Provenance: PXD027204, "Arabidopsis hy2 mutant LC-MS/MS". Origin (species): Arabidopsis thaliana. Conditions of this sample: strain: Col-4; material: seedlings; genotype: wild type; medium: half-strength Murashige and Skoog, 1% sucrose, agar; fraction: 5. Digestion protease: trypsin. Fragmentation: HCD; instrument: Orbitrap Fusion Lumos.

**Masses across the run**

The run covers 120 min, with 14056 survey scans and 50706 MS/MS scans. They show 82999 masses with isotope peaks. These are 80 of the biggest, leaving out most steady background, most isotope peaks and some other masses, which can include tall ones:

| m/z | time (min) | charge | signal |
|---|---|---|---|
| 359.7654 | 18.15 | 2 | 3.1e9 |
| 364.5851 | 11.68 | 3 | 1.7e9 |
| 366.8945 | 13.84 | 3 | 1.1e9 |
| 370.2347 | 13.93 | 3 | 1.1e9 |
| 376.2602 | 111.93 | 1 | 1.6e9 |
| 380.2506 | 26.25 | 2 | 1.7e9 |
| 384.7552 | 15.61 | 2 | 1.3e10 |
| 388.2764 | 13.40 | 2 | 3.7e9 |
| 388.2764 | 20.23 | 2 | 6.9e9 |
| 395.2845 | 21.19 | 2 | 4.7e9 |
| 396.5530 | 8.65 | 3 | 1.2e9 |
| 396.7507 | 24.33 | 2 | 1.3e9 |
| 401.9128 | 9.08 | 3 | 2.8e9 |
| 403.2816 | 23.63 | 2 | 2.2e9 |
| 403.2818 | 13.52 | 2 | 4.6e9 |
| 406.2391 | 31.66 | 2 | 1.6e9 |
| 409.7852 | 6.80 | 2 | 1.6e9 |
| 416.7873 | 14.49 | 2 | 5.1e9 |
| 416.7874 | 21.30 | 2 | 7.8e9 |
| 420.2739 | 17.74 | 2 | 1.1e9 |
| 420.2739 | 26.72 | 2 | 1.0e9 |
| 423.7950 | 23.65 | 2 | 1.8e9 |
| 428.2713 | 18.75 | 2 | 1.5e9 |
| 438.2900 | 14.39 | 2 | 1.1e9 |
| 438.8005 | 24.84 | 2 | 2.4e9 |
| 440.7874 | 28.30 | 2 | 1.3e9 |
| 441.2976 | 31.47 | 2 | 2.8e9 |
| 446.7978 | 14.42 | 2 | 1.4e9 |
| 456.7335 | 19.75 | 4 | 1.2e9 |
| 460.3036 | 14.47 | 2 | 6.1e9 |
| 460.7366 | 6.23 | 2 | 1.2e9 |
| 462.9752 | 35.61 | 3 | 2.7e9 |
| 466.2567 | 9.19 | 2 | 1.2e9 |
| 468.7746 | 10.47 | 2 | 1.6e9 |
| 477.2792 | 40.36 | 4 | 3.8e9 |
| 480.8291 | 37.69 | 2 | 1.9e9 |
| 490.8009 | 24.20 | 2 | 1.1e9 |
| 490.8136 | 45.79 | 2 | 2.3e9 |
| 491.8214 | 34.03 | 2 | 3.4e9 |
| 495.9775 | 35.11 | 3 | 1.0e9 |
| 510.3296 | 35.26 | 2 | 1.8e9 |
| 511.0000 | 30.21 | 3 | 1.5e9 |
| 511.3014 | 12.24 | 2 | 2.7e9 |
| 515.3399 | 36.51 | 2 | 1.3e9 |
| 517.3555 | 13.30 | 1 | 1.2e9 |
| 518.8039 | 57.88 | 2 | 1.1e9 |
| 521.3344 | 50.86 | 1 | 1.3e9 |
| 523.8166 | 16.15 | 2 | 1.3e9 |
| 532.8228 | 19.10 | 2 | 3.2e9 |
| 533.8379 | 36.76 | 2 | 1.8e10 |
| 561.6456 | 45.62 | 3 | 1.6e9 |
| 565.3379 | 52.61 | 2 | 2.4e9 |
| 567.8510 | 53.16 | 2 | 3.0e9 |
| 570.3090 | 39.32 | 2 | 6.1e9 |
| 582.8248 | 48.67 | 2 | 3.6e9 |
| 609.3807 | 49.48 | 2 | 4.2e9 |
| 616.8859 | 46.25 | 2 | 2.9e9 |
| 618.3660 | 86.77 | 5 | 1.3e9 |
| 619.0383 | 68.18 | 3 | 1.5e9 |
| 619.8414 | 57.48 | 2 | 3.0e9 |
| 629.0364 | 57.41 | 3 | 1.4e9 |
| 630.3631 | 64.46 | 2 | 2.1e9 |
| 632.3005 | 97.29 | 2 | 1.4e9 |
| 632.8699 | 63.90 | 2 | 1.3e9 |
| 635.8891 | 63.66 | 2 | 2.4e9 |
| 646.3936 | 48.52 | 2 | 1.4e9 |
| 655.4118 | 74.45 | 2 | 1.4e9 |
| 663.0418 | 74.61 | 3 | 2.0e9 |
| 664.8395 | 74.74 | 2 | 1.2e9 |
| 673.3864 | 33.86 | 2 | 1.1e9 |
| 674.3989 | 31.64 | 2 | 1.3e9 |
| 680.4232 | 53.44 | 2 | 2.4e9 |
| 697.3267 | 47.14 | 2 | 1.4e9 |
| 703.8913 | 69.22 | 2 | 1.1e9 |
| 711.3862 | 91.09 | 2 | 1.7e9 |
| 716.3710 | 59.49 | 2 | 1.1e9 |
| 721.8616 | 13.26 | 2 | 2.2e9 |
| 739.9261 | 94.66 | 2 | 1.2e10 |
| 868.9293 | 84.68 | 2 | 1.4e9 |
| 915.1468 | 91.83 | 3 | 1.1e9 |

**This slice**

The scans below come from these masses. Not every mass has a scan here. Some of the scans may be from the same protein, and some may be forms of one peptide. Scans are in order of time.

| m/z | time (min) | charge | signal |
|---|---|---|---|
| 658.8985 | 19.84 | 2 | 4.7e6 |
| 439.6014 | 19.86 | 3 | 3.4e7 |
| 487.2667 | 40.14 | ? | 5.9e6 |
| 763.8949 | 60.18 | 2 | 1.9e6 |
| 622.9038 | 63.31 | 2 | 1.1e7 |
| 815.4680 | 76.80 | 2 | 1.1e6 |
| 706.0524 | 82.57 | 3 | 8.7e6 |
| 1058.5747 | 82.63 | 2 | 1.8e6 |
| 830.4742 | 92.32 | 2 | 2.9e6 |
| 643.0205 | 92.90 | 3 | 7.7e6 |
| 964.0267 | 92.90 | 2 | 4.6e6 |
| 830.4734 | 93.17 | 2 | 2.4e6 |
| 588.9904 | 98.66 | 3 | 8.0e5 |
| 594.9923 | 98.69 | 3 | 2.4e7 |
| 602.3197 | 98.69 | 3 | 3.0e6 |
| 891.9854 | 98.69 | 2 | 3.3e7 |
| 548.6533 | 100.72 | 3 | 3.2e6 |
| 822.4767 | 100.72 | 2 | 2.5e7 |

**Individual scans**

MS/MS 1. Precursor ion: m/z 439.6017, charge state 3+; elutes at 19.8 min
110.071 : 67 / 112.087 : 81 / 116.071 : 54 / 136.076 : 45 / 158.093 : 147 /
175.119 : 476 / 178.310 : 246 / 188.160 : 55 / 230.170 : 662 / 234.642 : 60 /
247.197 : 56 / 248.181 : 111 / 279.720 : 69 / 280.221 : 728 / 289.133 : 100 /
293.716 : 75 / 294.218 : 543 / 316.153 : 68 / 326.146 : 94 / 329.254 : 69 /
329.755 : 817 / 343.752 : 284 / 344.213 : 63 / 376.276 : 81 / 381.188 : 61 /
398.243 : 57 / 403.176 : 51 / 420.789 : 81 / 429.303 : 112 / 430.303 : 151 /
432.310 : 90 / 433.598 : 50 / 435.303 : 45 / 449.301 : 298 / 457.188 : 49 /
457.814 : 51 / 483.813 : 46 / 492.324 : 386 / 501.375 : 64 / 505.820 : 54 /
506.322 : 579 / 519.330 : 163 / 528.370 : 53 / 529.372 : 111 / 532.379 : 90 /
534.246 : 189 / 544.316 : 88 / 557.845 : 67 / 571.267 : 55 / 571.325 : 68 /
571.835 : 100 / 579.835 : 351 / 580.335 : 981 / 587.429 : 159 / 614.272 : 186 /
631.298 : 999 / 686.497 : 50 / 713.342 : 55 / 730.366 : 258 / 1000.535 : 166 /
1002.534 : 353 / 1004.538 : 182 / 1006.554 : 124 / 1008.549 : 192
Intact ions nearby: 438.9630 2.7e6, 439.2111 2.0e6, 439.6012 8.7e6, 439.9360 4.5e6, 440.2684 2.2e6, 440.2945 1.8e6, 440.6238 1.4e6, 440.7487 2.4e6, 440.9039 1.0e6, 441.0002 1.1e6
Match: (tmt)-K(tmt)VPGGNMR
Est. probability: 99%
Source protein: T-complex protein 1 subunit eta (CCT7, Q9SF16)
Ion assignments:
y1 175.12
y5 534.25
y6 631.30
y6++ 316.15
y7 730.37
b1 587.43
b1++ 294.22
b2 686.50
b2++ 343.75
b4++ 420.79
b5++ 449.30
b6++ 506.32
y1-NH3 158.09
y2-NH3 289.13
y3-NH3 403.18
y6-NH3 614.27
y7-NH3 713.34
p-H2O+++ 433.60
internal-PGGN 326.15
internal-PGGNM 457.19
Imm-R-NH3 112.09
tag ion 230.17

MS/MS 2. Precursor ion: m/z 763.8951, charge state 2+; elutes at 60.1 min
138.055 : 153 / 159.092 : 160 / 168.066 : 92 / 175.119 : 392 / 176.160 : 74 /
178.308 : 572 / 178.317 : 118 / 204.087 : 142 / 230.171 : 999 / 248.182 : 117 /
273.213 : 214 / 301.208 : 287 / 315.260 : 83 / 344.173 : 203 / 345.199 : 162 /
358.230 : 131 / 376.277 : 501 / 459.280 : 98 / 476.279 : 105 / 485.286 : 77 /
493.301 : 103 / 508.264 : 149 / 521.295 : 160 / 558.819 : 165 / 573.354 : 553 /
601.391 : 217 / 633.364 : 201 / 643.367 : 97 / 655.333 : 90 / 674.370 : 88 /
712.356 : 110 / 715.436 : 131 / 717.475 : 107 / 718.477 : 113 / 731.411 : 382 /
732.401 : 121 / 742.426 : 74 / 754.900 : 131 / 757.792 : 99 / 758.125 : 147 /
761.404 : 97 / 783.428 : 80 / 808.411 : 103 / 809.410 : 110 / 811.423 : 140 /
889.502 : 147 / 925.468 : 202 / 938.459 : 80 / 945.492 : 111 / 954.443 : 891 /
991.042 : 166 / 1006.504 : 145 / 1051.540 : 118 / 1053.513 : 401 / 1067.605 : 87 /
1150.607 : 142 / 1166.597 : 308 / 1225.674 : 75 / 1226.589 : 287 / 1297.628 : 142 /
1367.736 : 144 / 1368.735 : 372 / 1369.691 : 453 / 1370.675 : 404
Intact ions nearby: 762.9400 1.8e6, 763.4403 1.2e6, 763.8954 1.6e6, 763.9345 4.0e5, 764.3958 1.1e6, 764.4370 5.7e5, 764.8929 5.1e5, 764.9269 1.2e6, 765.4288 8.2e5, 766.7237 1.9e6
Match: (tmt)-AGYGSSSDVIWR
Est. probability: 99%
Source protein: Ribonuclease E/G-like protein, chloroplastic (RNE, F4IV66)
Ion assignments:
y1 175.12
y4 573.35
y9 1006.50
y11 1226.59
b1 301.21
b2 358.23
b3 521.30
b8 954.44
b9 1053.51
b10 1166.60
y2-NH3 344.17
a1 273.21
a3 493.30
p-H2O++ 754.90
Imm-W 159.09
tag ion 230.17

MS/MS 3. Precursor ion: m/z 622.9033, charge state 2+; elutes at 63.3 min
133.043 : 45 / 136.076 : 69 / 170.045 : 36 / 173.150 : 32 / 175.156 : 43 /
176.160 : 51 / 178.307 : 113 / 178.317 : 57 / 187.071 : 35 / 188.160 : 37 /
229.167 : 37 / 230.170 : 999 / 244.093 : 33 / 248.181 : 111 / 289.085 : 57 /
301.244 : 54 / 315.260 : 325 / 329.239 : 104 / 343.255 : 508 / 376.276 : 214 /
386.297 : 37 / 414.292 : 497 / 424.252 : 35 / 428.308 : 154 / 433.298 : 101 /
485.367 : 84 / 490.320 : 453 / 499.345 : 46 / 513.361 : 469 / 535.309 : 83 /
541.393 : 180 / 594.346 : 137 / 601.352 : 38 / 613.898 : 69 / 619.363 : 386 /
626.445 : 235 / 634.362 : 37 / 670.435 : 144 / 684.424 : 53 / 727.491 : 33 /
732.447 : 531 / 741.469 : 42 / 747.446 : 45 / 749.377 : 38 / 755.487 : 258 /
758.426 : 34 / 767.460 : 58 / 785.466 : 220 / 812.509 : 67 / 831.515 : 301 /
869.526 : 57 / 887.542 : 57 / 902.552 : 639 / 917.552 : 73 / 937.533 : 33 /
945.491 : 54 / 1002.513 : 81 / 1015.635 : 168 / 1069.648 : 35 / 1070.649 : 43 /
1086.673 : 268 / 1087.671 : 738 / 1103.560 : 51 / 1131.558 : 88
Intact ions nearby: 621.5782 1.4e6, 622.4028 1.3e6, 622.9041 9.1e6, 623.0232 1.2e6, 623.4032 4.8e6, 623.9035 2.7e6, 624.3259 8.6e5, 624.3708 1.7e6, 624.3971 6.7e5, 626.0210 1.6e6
Match: (tmt)-IAVLEGGK(tmt)
Est. probability: 99%
Source protein: Ribonuclease E/G-like protein, chloroplastic (RNE, F4IV66)
Ion assignments:
y1 376.28
y2 433.30
y3 490.32
y4 619.36
y5 732.45
y6 831.52
y7 902.55
b1 343.26
b2 414.29
b3 513.36
b4 626.45
b5 755.49
b6 812.51
b7 869.53
y4-H2O 601.35
a1 315.26
a2 386.30
a3 485.37
a5 727.49
p-H2O++ 613.90
internal-EG 187.07
internal-EGG 244.09
tag ion 230.17

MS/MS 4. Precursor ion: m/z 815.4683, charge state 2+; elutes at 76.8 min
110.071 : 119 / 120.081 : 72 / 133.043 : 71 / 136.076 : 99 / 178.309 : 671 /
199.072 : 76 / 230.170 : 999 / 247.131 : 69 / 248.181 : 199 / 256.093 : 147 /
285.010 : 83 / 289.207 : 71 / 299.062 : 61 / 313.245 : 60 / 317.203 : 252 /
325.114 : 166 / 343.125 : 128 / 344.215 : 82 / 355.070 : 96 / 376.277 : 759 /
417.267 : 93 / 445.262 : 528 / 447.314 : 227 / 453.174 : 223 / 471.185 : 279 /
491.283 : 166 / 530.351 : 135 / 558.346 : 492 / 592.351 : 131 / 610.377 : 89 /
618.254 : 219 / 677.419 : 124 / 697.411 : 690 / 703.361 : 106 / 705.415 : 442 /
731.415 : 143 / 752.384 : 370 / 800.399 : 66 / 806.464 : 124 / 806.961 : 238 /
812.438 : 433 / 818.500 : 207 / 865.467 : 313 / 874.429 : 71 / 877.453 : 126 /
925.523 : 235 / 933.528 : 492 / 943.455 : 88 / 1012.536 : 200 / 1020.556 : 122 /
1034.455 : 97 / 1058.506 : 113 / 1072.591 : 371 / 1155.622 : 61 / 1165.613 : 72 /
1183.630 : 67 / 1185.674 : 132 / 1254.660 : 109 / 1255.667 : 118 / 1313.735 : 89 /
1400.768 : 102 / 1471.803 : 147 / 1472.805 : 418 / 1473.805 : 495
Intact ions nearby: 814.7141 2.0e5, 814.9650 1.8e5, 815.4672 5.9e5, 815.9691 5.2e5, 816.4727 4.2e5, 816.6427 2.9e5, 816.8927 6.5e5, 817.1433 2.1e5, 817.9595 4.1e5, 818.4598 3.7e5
Match: (tmt)-SQLFIN(deam)SYAK(tmt)
Est. probability: 99%
Source protein: T-complex protein 1 subunit eta (CCT7, Q9SF16)
Ion assignments:
y1 376.28
y2 447.31
y3 610.38
y4 697.41
y5 812.44
y6 925.52
y7 1072.59
y8 1185.67
y9 1313.74
b1 317.20
b2 445.26
b3 558.35
b4 705.42
b5 818.50
b6 933.53
b7 1020.56
b8 1183.63
b9 1254.66
b8-H2O 1165.61
a1 289.21
a2 417.27
a3 530.35
a4 677.42
a8 1155.62
p-H2O++ 806.46
p-NH3++ 806.96
Imm-F 120.08
Imm-Y 136.08
tag ion 230.17
b9 isotope 1255.67

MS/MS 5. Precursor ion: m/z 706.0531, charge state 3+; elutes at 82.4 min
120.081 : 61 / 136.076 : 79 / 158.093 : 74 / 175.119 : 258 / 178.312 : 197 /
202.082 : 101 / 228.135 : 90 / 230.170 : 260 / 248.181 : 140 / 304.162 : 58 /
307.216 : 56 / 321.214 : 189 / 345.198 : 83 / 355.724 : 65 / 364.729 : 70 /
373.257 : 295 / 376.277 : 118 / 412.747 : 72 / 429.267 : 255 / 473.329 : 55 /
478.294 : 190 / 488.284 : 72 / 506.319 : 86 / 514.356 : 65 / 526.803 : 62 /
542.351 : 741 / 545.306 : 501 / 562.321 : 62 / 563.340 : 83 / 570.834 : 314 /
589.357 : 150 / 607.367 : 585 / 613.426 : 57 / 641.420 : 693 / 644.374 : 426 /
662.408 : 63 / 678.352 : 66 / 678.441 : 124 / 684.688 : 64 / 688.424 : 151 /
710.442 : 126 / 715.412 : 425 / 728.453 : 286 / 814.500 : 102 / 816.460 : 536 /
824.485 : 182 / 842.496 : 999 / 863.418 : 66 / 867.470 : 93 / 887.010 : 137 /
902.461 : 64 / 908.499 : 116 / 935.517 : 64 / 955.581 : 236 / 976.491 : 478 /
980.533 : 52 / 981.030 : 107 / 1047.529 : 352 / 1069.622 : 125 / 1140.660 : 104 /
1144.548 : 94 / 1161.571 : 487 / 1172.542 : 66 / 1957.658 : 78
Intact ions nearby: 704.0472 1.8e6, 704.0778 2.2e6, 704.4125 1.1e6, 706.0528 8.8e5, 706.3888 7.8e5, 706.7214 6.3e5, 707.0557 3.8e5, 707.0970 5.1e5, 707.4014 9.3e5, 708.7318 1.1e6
Match: (tmt)-AQLVSNINAC(cam)TAVGDVVR
Est. probability: 99%
Source protein: T-complex protein 1 subunit eta (CCT7, Q9SF16)
Ion assignments:
y1 175.12
y3 373.26
y4 488.28
y5 545.31
y6 644.37
y7 715.41
y8 816.46
y9 976.49
y10 1047.53
y11 1161.57
b2 429.27
b3 542.35
b4 641.42
b5 728.45
b6 842.50
b7 955.58
b8 1069.62
b9 1140.66
y1-NH3 158.09
y11-NH3 1144.55
b5-H2O 710.44
b6-H2O 824.49
a3 514.36
a4 613.43
a6 814.50
internal-SN 202.08
internal-NI 228.14
tag ion 230.17

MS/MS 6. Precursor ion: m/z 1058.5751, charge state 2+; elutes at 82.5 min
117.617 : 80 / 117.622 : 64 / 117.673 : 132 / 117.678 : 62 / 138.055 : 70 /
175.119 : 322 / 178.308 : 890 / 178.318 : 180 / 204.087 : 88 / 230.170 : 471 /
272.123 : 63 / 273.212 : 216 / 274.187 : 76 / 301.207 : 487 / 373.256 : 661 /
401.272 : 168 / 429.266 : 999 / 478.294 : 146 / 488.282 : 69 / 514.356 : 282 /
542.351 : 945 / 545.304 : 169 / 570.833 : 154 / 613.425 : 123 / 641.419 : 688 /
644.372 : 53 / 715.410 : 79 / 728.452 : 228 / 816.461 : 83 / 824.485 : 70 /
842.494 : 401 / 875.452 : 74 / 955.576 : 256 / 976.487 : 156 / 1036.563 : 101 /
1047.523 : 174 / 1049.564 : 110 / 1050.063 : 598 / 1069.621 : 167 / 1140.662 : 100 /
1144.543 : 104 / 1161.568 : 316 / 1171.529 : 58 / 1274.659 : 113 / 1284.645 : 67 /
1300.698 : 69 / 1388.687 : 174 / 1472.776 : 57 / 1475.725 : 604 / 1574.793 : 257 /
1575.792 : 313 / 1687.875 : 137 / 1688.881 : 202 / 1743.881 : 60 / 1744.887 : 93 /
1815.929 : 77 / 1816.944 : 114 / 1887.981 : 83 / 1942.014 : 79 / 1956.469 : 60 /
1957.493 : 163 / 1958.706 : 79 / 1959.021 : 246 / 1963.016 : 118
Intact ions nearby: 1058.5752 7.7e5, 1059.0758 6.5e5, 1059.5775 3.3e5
Same neutral mass as scan 5, at another charge and at about the same time. Shared peaks include scan 5's y4, y5, y6, y7, y8, y9, y10 and y11.
Match: (tmt)-AQLVSNINAC(cam)TAVGDVVR
Est. probability: 99%
Source protein: T-complex protein 1 subunit eta (CCT7, Q9SF16)
Ion assignments:
y1 175.12
y2 274.19
y3 373.26
y4 488.28
y5 545.30
y6 644.37
y7 715.41
y8 816.46
y9 976.49
y10 1047.52
y11 1161.57
y12 1274.66
y13 1388.69
y14 1475.73
y15 1574.79
y16 1687.88
y17 1815.93
b1 301.21
b2 429.27
b3 542.35
b4 641.42
b5 728.45
b6 842.49
b7 955.58
b8 1069.62
b9 1140.66
b10 1300.70
b12 1472.78
b15 1743.88
b17 1942.01
y11-NH3 1144.54
b6-H2O 824.49
a1 273.21
a2 401.27
a3 514.36
a4 613.43
p-H2O++ 1049.56
p-NH3++ 1050.06
internal-VGD 272.12
tag ion 230.17
y15 isotope 1575.79
y16 isotope 1688.88
b15 isotope 1744.89
y17 isotope 1816.94

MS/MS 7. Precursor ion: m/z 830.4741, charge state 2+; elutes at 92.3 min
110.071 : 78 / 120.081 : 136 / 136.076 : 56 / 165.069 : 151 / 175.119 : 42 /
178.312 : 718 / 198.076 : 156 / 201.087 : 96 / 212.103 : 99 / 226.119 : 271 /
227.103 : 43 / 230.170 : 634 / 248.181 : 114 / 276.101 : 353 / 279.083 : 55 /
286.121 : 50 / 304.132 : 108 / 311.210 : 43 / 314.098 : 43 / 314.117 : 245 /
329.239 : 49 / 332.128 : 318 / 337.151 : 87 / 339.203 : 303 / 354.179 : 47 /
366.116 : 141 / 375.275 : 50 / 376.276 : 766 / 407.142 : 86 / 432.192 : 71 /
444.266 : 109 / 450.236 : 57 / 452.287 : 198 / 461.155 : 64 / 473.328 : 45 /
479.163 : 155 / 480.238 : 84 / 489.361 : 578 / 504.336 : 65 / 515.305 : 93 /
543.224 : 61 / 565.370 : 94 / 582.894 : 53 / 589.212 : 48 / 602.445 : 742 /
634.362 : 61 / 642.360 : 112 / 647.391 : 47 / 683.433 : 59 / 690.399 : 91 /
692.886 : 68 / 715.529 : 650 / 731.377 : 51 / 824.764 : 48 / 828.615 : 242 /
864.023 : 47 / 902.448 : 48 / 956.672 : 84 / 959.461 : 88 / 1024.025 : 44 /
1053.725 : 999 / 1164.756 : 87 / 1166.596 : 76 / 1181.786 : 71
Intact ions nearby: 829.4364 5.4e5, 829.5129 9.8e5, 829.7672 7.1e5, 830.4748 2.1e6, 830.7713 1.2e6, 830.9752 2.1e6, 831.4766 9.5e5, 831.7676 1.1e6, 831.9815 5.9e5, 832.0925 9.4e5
Match: (ac)-ASMM(ox)QPQIILLK(tmt)
Est. probability: 99%
Source protein: T-complex protein 1 subunit eta (CCT7, Q9SF16)
Ion assignments:
y1 376.28
y2 489.36
y3 602.45
y4 715.53
y5 828.62
y6 956.67
y7 1053.73
y8 1181.79
b2 201.09
b3 332.13
b4 479.16
y8-NH3 1164.76
b3-H2O 314.12
b4-H2O 461.16
b5-CH4SO 543.22
b5-H2O 589.21
a3 304.13
internal-QP 226.12
internal-M(ox)Q 276.10
internal-MM(ox) 279.08
internal-PQI 339.20
internal-QPQ 354.18
internal-SMM(ox) 366.12
internal-MM(ox)Q 407.14
internal-PQII 452.29
internal-PQIIL 565.37
tag ion 230.17

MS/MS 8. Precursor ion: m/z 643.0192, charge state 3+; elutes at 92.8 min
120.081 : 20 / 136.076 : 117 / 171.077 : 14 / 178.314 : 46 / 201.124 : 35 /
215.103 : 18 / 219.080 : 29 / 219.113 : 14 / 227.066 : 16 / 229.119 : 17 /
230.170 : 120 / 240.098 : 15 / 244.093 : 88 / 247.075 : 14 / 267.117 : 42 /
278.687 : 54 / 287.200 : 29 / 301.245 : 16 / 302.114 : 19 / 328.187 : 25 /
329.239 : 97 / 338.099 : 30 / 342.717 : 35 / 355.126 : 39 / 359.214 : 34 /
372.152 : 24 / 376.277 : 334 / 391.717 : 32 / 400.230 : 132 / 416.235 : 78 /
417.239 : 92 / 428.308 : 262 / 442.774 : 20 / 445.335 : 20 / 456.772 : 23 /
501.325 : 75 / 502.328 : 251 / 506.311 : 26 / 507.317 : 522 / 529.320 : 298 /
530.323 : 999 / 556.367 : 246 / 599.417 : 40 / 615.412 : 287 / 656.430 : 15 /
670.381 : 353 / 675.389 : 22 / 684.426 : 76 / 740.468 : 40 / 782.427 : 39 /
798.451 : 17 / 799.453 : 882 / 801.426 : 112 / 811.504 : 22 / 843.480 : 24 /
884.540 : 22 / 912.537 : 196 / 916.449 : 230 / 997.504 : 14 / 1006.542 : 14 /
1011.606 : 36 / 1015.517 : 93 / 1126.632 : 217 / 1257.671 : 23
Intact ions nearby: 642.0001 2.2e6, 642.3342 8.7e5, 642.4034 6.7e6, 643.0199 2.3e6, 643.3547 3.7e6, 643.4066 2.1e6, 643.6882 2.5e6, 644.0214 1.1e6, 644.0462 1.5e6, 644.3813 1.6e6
Match: (tmt)-VVQQDIVDMYMK(tmt)
Est. probability: 99%
Source protein: C2 domain-containing protein (Q9FJ58)
Ion assignments:
y1 376.28
y2 507.32
y3 670.38
y4 801.43
y5 916.45
y6 1015.52
b1 329.24
b2 428.31
b3 556.37
b4 684.43
b5 799.45
b6 912.54
b7 1011.61
b8 1126.63
b9 1257.67
y6-H2O 997.50
b5-NH3 782.43
a1 301.25
a4 656.43
a6 884.54
internal-DI-CO 201.12
internal-VD 215.10
internal-DM-CO 219.08
internal-DI 229.12
internal-QD 244.09
internal-DM 247.08
internal-DIV 328.19
internal-QQD 372.15
Imm-Y 136.08
tag ion 230.17

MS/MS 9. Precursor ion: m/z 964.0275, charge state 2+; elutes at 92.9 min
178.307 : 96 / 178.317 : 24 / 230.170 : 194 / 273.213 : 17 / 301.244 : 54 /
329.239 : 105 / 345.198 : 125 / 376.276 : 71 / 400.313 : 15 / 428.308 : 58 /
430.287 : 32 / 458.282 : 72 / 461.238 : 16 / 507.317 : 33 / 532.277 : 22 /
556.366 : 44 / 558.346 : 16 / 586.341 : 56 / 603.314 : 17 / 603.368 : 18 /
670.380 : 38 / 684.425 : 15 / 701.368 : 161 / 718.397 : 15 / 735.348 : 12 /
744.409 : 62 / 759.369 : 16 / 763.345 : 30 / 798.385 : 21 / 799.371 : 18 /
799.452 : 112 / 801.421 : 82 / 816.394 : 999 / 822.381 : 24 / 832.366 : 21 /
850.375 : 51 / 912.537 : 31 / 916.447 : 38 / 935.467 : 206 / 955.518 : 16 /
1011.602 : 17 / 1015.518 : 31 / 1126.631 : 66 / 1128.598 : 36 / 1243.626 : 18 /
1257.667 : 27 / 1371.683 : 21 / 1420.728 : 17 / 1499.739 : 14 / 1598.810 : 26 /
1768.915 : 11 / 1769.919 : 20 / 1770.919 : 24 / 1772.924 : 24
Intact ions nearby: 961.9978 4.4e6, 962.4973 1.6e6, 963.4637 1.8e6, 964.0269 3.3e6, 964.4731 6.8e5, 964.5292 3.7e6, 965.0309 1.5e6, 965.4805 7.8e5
Same neutral mass as scan 8, in a different charge state and at about the same time. Shared peaks include that scan's b8, b9, y1, y2, y3, y4, y5 and y6.
Match: (tmt)-VVQQDIVDMYMK(tmt)
Est. probability: 99%
Source protein: C2 domain-containing protein (Q9FJ58)
Ion assignments:
y1 376.28
y2 507.32
y3 670.38
y4 801.42
y5 916.45
y6 1015.52
y7 1128.60
y8 1243.63
y9 1371.68
y10 1499.74
y11 1598.81
b1 329.24
b2 428.31
b3 556.37
b4 684.43
b5 799.45
b6 912.54
b7 1011.60
b8 1126.63
b9 1257.67
b10 1420.73
a1 301.24
a2 400.31
p-NH3++ 955.52
tag ion 230.17

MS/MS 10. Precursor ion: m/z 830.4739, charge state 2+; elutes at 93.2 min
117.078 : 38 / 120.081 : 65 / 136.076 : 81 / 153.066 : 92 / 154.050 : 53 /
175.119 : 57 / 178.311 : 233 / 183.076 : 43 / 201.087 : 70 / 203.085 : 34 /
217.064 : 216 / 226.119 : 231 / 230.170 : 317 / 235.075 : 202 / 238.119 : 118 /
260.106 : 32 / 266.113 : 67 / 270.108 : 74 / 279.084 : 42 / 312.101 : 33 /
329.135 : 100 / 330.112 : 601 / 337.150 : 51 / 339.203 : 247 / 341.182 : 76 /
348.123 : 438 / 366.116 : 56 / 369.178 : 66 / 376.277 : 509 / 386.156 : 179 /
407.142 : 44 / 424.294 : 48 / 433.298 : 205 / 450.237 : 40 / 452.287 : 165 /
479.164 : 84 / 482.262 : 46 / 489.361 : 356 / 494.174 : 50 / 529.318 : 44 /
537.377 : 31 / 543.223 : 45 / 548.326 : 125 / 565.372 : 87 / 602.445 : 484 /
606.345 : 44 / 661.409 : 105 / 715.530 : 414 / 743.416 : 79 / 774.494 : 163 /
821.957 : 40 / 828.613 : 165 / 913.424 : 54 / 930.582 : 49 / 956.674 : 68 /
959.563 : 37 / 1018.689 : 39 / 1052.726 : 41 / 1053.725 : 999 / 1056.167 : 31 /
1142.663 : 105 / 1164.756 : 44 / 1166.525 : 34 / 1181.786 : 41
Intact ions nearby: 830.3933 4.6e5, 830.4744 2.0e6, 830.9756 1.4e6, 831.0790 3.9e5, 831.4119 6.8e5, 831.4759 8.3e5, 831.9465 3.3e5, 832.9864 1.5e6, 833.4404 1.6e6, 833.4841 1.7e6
Same precursor as scan 7. A modification may sit on another residue here, which would move the fragments between the two sites. Recurring here: scan 7's y1, y2, y3, y4, y5, y6, y7 and y8.
Match: (ac)-ASM(ox)MQPQIILLK(tmt)
Est. probability: 99%
Source protein: T-complex protein 1 subunit eta (CCT7, Q9SF16)
Ion assignments:
y1 376.28
y2 489.36
y3 602.45
y4 715.53
y5 828.61
y6 956.67
y7 1053.73
y8 1181.79
b2 201.09
b3 348.12
b4 479.16
y8-NH3 1164.76
b2-H2O 183.08
b3-H2O 330.11
b5-CH4SO 543.22
p-NH3++ 821.96
internal-SM(ox)-H2O 217.06
internal-QP 226.12
internal-SM(ox) 235.08
internal-MQ 260.11
internal-M(ox)M 279.08
internal-PQI 339.20
internal-SM(ox)M 366.12
internal-M(ox)MQ 407.14
internal-PQII 452.29
internal-SM(ox)MQ 494.17
internal-PQIIL 565.37
tag ion 230.17

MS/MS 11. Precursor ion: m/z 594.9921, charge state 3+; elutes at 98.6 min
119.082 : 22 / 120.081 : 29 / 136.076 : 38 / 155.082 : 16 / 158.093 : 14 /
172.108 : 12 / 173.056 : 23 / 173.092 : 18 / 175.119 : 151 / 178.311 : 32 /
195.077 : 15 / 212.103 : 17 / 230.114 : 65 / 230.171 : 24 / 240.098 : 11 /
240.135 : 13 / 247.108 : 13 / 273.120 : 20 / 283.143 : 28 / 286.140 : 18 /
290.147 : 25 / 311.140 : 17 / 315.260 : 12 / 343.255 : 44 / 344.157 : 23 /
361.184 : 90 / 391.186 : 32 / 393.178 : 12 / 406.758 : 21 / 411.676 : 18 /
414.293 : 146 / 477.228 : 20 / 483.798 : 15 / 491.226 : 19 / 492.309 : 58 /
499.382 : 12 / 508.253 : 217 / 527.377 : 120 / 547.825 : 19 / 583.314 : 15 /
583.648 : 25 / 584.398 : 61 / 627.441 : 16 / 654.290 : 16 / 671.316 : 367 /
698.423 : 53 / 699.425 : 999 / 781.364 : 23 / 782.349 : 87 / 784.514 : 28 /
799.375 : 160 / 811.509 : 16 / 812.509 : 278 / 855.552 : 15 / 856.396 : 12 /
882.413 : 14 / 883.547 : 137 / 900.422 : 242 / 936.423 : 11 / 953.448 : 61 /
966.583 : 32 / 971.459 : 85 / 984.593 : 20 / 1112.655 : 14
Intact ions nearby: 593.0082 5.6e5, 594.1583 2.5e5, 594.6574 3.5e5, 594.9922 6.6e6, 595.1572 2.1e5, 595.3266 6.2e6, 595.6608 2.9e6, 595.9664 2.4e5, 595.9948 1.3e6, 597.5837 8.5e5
Match: (tmt)-LAIGDLATQYFADR
Est. probability: 99%
Source protein: T-complex protein 1 subunit eta (CCT7, Q9SF16)
Ion assignments:
y1 175.12
y2 290.15
y3 361.18
y4 508.25
y5 671.32
y6 799.38
y7 900.42
y8 971.46
b1 343.26
b2 414.29
b3 527.38
b4 584.40
b5 699.43
b6 812.51
b7 883.55
b8 984.59
b9 1112.66
y1-NH3 158.09
y2-NH3 273.12
y3-NH3 344.16
y4-NH3 491.23
y5-NH3 654.29
y6-H2O 781.36
y6-NH3 782.35
y6-H2O++ 391.19
y7-H2O 882.41
y8-H2O 953.45
y8-H2O++ 477.23
b8-H2O 966.58
a1 315.26
a3 499.38
a6 784.51
a7 855.55
internal-AT-H2O 155.08
internal-GD 173.06
internal-AT 173.09
internal-TQ-H2O 212.10
internal-TQ 230.11
internal-YF-CO 283.14
internal-IGD 286.14
internal-YF 311.14
internal-TQY 393.18
Imm-F 120.08
Imm-Y 136.08
tag ion 230.17

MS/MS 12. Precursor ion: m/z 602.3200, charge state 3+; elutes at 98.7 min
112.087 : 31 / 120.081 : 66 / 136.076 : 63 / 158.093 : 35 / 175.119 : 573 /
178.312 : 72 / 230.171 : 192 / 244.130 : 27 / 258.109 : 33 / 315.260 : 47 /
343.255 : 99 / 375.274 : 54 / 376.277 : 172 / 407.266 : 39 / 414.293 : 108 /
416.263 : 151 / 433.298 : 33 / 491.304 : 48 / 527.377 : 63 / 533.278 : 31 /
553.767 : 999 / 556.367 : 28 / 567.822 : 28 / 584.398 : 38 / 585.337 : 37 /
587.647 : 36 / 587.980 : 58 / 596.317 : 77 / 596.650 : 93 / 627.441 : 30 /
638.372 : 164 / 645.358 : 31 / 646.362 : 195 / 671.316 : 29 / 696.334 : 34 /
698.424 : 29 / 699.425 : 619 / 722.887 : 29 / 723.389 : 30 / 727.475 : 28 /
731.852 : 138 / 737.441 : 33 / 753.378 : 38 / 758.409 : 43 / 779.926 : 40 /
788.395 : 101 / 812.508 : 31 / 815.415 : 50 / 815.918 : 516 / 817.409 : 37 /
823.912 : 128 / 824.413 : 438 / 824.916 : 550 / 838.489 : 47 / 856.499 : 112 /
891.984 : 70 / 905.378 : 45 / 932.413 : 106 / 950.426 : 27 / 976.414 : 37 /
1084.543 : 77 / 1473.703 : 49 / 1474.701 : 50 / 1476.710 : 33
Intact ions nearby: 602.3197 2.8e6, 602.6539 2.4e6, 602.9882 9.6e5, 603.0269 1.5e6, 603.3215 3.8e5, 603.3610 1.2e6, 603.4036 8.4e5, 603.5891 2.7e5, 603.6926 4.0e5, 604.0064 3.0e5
Match: no confident match

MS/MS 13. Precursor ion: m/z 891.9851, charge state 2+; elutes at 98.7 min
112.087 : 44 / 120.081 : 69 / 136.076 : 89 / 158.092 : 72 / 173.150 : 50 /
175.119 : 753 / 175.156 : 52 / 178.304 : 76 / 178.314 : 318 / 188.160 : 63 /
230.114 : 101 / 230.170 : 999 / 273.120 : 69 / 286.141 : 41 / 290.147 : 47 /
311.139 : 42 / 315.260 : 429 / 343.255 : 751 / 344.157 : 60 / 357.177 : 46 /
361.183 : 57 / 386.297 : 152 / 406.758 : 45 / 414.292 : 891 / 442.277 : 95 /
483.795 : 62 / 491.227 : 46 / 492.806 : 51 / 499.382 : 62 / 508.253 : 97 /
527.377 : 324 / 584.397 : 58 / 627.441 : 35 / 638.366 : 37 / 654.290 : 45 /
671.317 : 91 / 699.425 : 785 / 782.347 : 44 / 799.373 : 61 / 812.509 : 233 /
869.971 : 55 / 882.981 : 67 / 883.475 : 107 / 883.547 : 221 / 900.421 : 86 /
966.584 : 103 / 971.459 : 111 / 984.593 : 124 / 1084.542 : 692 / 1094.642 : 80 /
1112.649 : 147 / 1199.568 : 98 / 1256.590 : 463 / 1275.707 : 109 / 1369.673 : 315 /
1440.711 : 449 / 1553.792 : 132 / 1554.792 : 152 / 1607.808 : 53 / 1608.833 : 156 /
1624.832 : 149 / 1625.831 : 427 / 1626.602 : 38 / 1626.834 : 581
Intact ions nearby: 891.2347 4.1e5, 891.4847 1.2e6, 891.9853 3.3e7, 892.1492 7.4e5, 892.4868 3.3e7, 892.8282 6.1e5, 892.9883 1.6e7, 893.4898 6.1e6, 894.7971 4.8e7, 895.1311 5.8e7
Same neutral mass as scan 11, at another charge and at about the same time. Recurring here: that scan's y1, y2, y3, y4, y5, y6, y7 and y8.
Match: (tmt)-LAIGDLATQYFADR
Est. probability: 99%
Source protein: T-complex protein 1 subunit eta (CCT7, Q9SF16)
Ion assignments:
y1 175.12
y2 290.15
y3 361.18
y4 508.25
y5 671.32
y6 799.37
y7 900.42
y8 971.46
y9 1084.54
y10 1199.57
y11 1256.59
y12 1369.67
y13 1440.71
b1 343.26
b2 414.29
b3 527.38
b4 584.40
b5 699.43
b6 812.51
b7 883.55
b8 984.59
b9 1112.65
b10 1275.71
y1-NH3 158.09
y2-NH3 273.12
y3-NH3 344.16
y4-NH3 491.23
y5-NH3 654.29
y6-NH3 782.35
b8-H2O 966.58
b9-H2O 1094.64
a1 315.26
a2 386.30
a3 499.38
p-H2O++ 882.98
p-NH3++ 883.48
internal-TQ 230.11
internal-IGD 286.14
internal-YF 311.14
internal-AIGD 357.18
Imm-R-NH3 112.09
Imm-F 120.08
Imm-Y 136.08
tag ion 230.17

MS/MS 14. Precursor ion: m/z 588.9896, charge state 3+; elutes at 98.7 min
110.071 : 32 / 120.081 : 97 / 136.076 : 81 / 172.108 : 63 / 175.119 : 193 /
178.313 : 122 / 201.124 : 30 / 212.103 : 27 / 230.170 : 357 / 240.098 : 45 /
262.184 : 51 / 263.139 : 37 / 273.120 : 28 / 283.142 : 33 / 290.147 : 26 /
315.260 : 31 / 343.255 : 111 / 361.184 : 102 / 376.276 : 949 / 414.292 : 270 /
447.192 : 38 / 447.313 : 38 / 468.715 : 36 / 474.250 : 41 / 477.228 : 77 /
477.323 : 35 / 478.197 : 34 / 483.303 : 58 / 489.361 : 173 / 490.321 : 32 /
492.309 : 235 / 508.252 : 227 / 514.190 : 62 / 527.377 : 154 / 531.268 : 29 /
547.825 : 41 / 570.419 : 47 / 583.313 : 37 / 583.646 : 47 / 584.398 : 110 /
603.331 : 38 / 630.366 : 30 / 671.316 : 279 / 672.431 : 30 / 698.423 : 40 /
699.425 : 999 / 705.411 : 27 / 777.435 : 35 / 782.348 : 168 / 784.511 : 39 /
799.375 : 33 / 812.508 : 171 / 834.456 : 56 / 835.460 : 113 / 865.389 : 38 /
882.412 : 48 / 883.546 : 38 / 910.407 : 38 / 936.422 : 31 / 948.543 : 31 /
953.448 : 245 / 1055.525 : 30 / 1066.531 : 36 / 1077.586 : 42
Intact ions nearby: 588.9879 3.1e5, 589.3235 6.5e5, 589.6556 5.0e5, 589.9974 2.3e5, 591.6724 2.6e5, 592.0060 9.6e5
Relative to scan 11, this peptide measures about 18.01 Da lighter. The peaks in common include scan 11's b6, b7, y1, y2, y3, y4, y5 and y6. Moved by the same mass: scan 11's y7 to 882.41, y8 to 953.45.
Match: (tmt)-LAIGDLAT(-h2o)QYFADR
Est. probability: 90%
Source protein: T-complex protein 1 subunit eta (CCT7, Q9SF16)
Ion assignments:
y1 175.12
y2 290.15
y3 361.18
y4 508.25
y5 671.32
y6 799.38
y7 882.41
y8 953.45
y8++ 477.23
y9 1066.53
b1 343.26
b2 414.29
b3 527.38
b4 584.40
b5 699.43
b6 812.51
b7 883.55
y2-NH3 273.12
y6-NH3 782.35
y7-NH3 865.39
y8-NH3 936.42
y8-NH3++ 468.72
a1 315.26
a6 784.51
p-NH3+++ 583.31
internal-T(-h2o)Q 212.10
internal-AT(-h2o)Q 283.14
Imm-F 120.08
Imm-Y 136.08
tag ion 230.17
p-NH3+++ isotope 583.65

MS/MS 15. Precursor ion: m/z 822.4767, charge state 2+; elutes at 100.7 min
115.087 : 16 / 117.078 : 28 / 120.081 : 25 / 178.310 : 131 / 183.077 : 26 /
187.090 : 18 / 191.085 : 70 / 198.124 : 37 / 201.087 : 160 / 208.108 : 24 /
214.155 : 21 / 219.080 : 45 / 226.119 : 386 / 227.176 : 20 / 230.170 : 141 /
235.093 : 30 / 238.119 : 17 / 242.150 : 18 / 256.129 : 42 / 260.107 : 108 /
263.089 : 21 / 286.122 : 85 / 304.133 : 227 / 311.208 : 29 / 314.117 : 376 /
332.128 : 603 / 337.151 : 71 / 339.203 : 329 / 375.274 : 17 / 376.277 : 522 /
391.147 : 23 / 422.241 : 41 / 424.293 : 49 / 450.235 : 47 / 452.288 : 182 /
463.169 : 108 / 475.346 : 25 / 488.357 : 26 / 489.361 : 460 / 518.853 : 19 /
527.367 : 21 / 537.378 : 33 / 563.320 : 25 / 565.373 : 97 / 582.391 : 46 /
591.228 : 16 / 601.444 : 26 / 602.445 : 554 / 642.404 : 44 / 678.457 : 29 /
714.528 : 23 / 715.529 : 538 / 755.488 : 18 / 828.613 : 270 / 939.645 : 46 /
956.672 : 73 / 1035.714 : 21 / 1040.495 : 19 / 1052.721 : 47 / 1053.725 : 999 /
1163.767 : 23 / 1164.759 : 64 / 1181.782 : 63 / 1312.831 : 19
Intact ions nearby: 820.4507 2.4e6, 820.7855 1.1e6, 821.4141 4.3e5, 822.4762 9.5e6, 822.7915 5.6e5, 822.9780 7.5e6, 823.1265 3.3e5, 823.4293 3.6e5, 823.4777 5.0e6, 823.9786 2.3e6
Compared with scan 10, this peptide measures about 15.99 Da lighter. Shared peaks include that scan's y1, y2, y3, y4, y5, y6, y7 and y8. Moved by the same mass: that scan's b3 to 332.13, b4 to 463.17.
Match: (ac)-ASMMQPQIILLK(tmt)
Est. probability: 99%
Source protein: T-complex protein 1 subunit eta (CCT7, Q9SF16)
Ion assignments:
y1 376.28
y2 489.36
y3 602.45
y4 715.53
y5 828.61
y6 956.67
y7 1053.73
y7++ 527.37
y8 1181.78
y9 1312.83
b2 201.09
b3 332.13
b4 463.17
b5 591.23
y6-NH3 939.65
y7-NH3++ 518.85
y8-NH3 1164.76
b2-H2O 183.08
b3-H2O 314.12
a3 304.13
internal-SM-CO 191.09
internal-QP-CO 198.12
internal-QI-CO 214.16
internal-SM 219.08
internal-QP 226.12
internal-II 227.18
internal-MM-CO 235.09
internal-QI 242.15
internal-MQ 260.11
internal-MM 263.09
internal-PQI 339.20
internal-MMQ 391.15
internal-PQII 452.29
internal-PQIIL 565.37
internal-PQIILL 678.46
tag ion 230.17

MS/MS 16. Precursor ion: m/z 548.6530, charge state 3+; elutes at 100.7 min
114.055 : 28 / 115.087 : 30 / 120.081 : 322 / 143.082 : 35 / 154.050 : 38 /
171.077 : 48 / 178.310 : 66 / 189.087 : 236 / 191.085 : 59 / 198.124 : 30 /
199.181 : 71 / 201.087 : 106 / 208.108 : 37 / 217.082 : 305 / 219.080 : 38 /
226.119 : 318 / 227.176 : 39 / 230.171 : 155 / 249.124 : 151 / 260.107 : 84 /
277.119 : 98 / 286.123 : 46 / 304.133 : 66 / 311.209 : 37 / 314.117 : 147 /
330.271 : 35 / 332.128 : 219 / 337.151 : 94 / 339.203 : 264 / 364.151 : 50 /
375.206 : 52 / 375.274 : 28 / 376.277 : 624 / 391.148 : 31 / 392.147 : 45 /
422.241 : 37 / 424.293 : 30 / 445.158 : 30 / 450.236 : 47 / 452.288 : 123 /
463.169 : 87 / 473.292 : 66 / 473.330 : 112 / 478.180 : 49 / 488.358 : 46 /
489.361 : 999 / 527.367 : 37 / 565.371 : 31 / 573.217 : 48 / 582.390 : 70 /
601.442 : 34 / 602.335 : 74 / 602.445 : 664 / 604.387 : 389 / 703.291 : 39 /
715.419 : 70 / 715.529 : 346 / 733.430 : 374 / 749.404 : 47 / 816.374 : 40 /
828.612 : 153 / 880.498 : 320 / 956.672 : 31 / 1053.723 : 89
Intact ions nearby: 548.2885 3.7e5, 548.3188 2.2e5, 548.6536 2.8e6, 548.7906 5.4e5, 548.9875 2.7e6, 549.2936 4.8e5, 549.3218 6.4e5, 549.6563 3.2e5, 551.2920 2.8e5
Same neutral mass as scan 15, in a different charge state and at about the same time. The peaks in common include scan 15's y1, y2, y3, y4, y5, y6, y7 and y7++.
Match: (ac)-ASMMQPQIILLK(tmt)
Est. probability: 99%
Source protein: T-complex protein 1 subunit eta (CCT7, Q9SF16)
Ion assignments:
y1 376.28
y2 489.36
y3 602.45
y4 715.53
y5 828.61
y6 956.67
y7 1053.72
y7++ 527.37
b1 114.06
b2 201.09
b3 332.13
b4 463.17
b3-H2O 314.12
b4-H2O 445.16
b5-H2O 573.22
a3 304.13
internal-SM-CO 191.09
internal-QP-CO 198.12
internal-II-CO 199.18
internal-SM 219.08
internal-QP 226.12
internal-II 227.18
internal-MQ 260.11
internal-PQI 339.20
internal-MMQ 391.15
internal-PQII 452.29
internal-SMMQ 478.18
internal-PQIIL 565.37
tag ion 230.17

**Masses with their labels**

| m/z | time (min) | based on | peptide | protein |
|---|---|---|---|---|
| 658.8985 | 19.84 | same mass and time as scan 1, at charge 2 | (tmt)-K(tmt)VPGGNMR | CCT7 |
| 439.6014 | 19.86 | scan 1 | (tmt)-K(tmt)VPGGNMR | CCT7 |
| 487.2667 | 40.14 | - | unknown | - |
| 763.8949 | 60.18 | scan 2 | (tmt)-AGYGSSSDVIWR | RNE |
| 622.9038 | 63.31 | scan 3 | (tmt)-IAVLEGGK(tmt) | RNE |
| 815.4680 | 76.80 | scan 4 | (tmt)-SQLFIN(deam)SYAK(tmt) | CCT7 |
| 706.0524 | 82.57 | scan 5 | (tmt)-AQLVSNINAC(cam)TAVGDVVR | CCT7 |
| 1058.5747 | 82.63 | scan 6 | (tmt)-AQLVSNINAC(cam)TAVGDVVR | CCT7 |
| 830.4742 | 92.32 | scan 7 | (ac)-ASMM(ox)QPQIILLK(tmt) | CCT7 |
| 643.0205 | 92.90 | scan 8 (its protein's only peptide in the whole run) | (tmt)-VVQQDIVDMYMK(tmt) | C2 domain-containing protein (Q9FJ58) (rests on one peptide) |
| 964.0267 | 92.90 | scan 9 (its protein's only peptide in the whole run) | (tmt)-VVQQDIVDMYMK(tmt) | C2 domain-containing protein (Q9FJ58) (rests on one peptide) |
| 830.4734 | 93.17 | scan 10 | (ac)-ASM(ox)MQPQIILLK(tmt) | CCT7 |
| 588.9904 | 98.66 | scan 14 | (tmt)-LAIGDLAT(-h2o)QYFADR | CCT7 |
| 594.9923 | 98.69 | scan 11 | (tmt)-LAIGDLATQYFADR | CCT7 |
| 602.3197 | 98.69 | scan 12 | unknown | - |
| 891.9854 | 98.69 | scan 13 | (tmt)-LAIGDLATQYFADR | CCT7 |
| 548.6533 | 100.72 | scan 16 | (ac)-ASMMQPQIILLK(tmt) | CCT7 |
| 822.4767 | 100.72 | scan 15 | (ac)-ASMMQPQIILLK(tmt) | CCT7 |

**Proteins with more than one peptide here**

- Scans 1, 4, 5, 6, 7, 10, 11, 13, 14, 15 and 16: 5 peptides of T-complex protein 1 subunit eta (CCT7, Q9SF16). These scans cover residues 2-13, 23-40, 202-209, 296-309 and 434-443 of its 557 residues.
- Scans 2 and 3: 2 peptides of Ribonuclease E/G-like protein, chloroplastic (RNE, F4IV66). These scans cover residues 147-158 and 348-355 of its 1001 residues.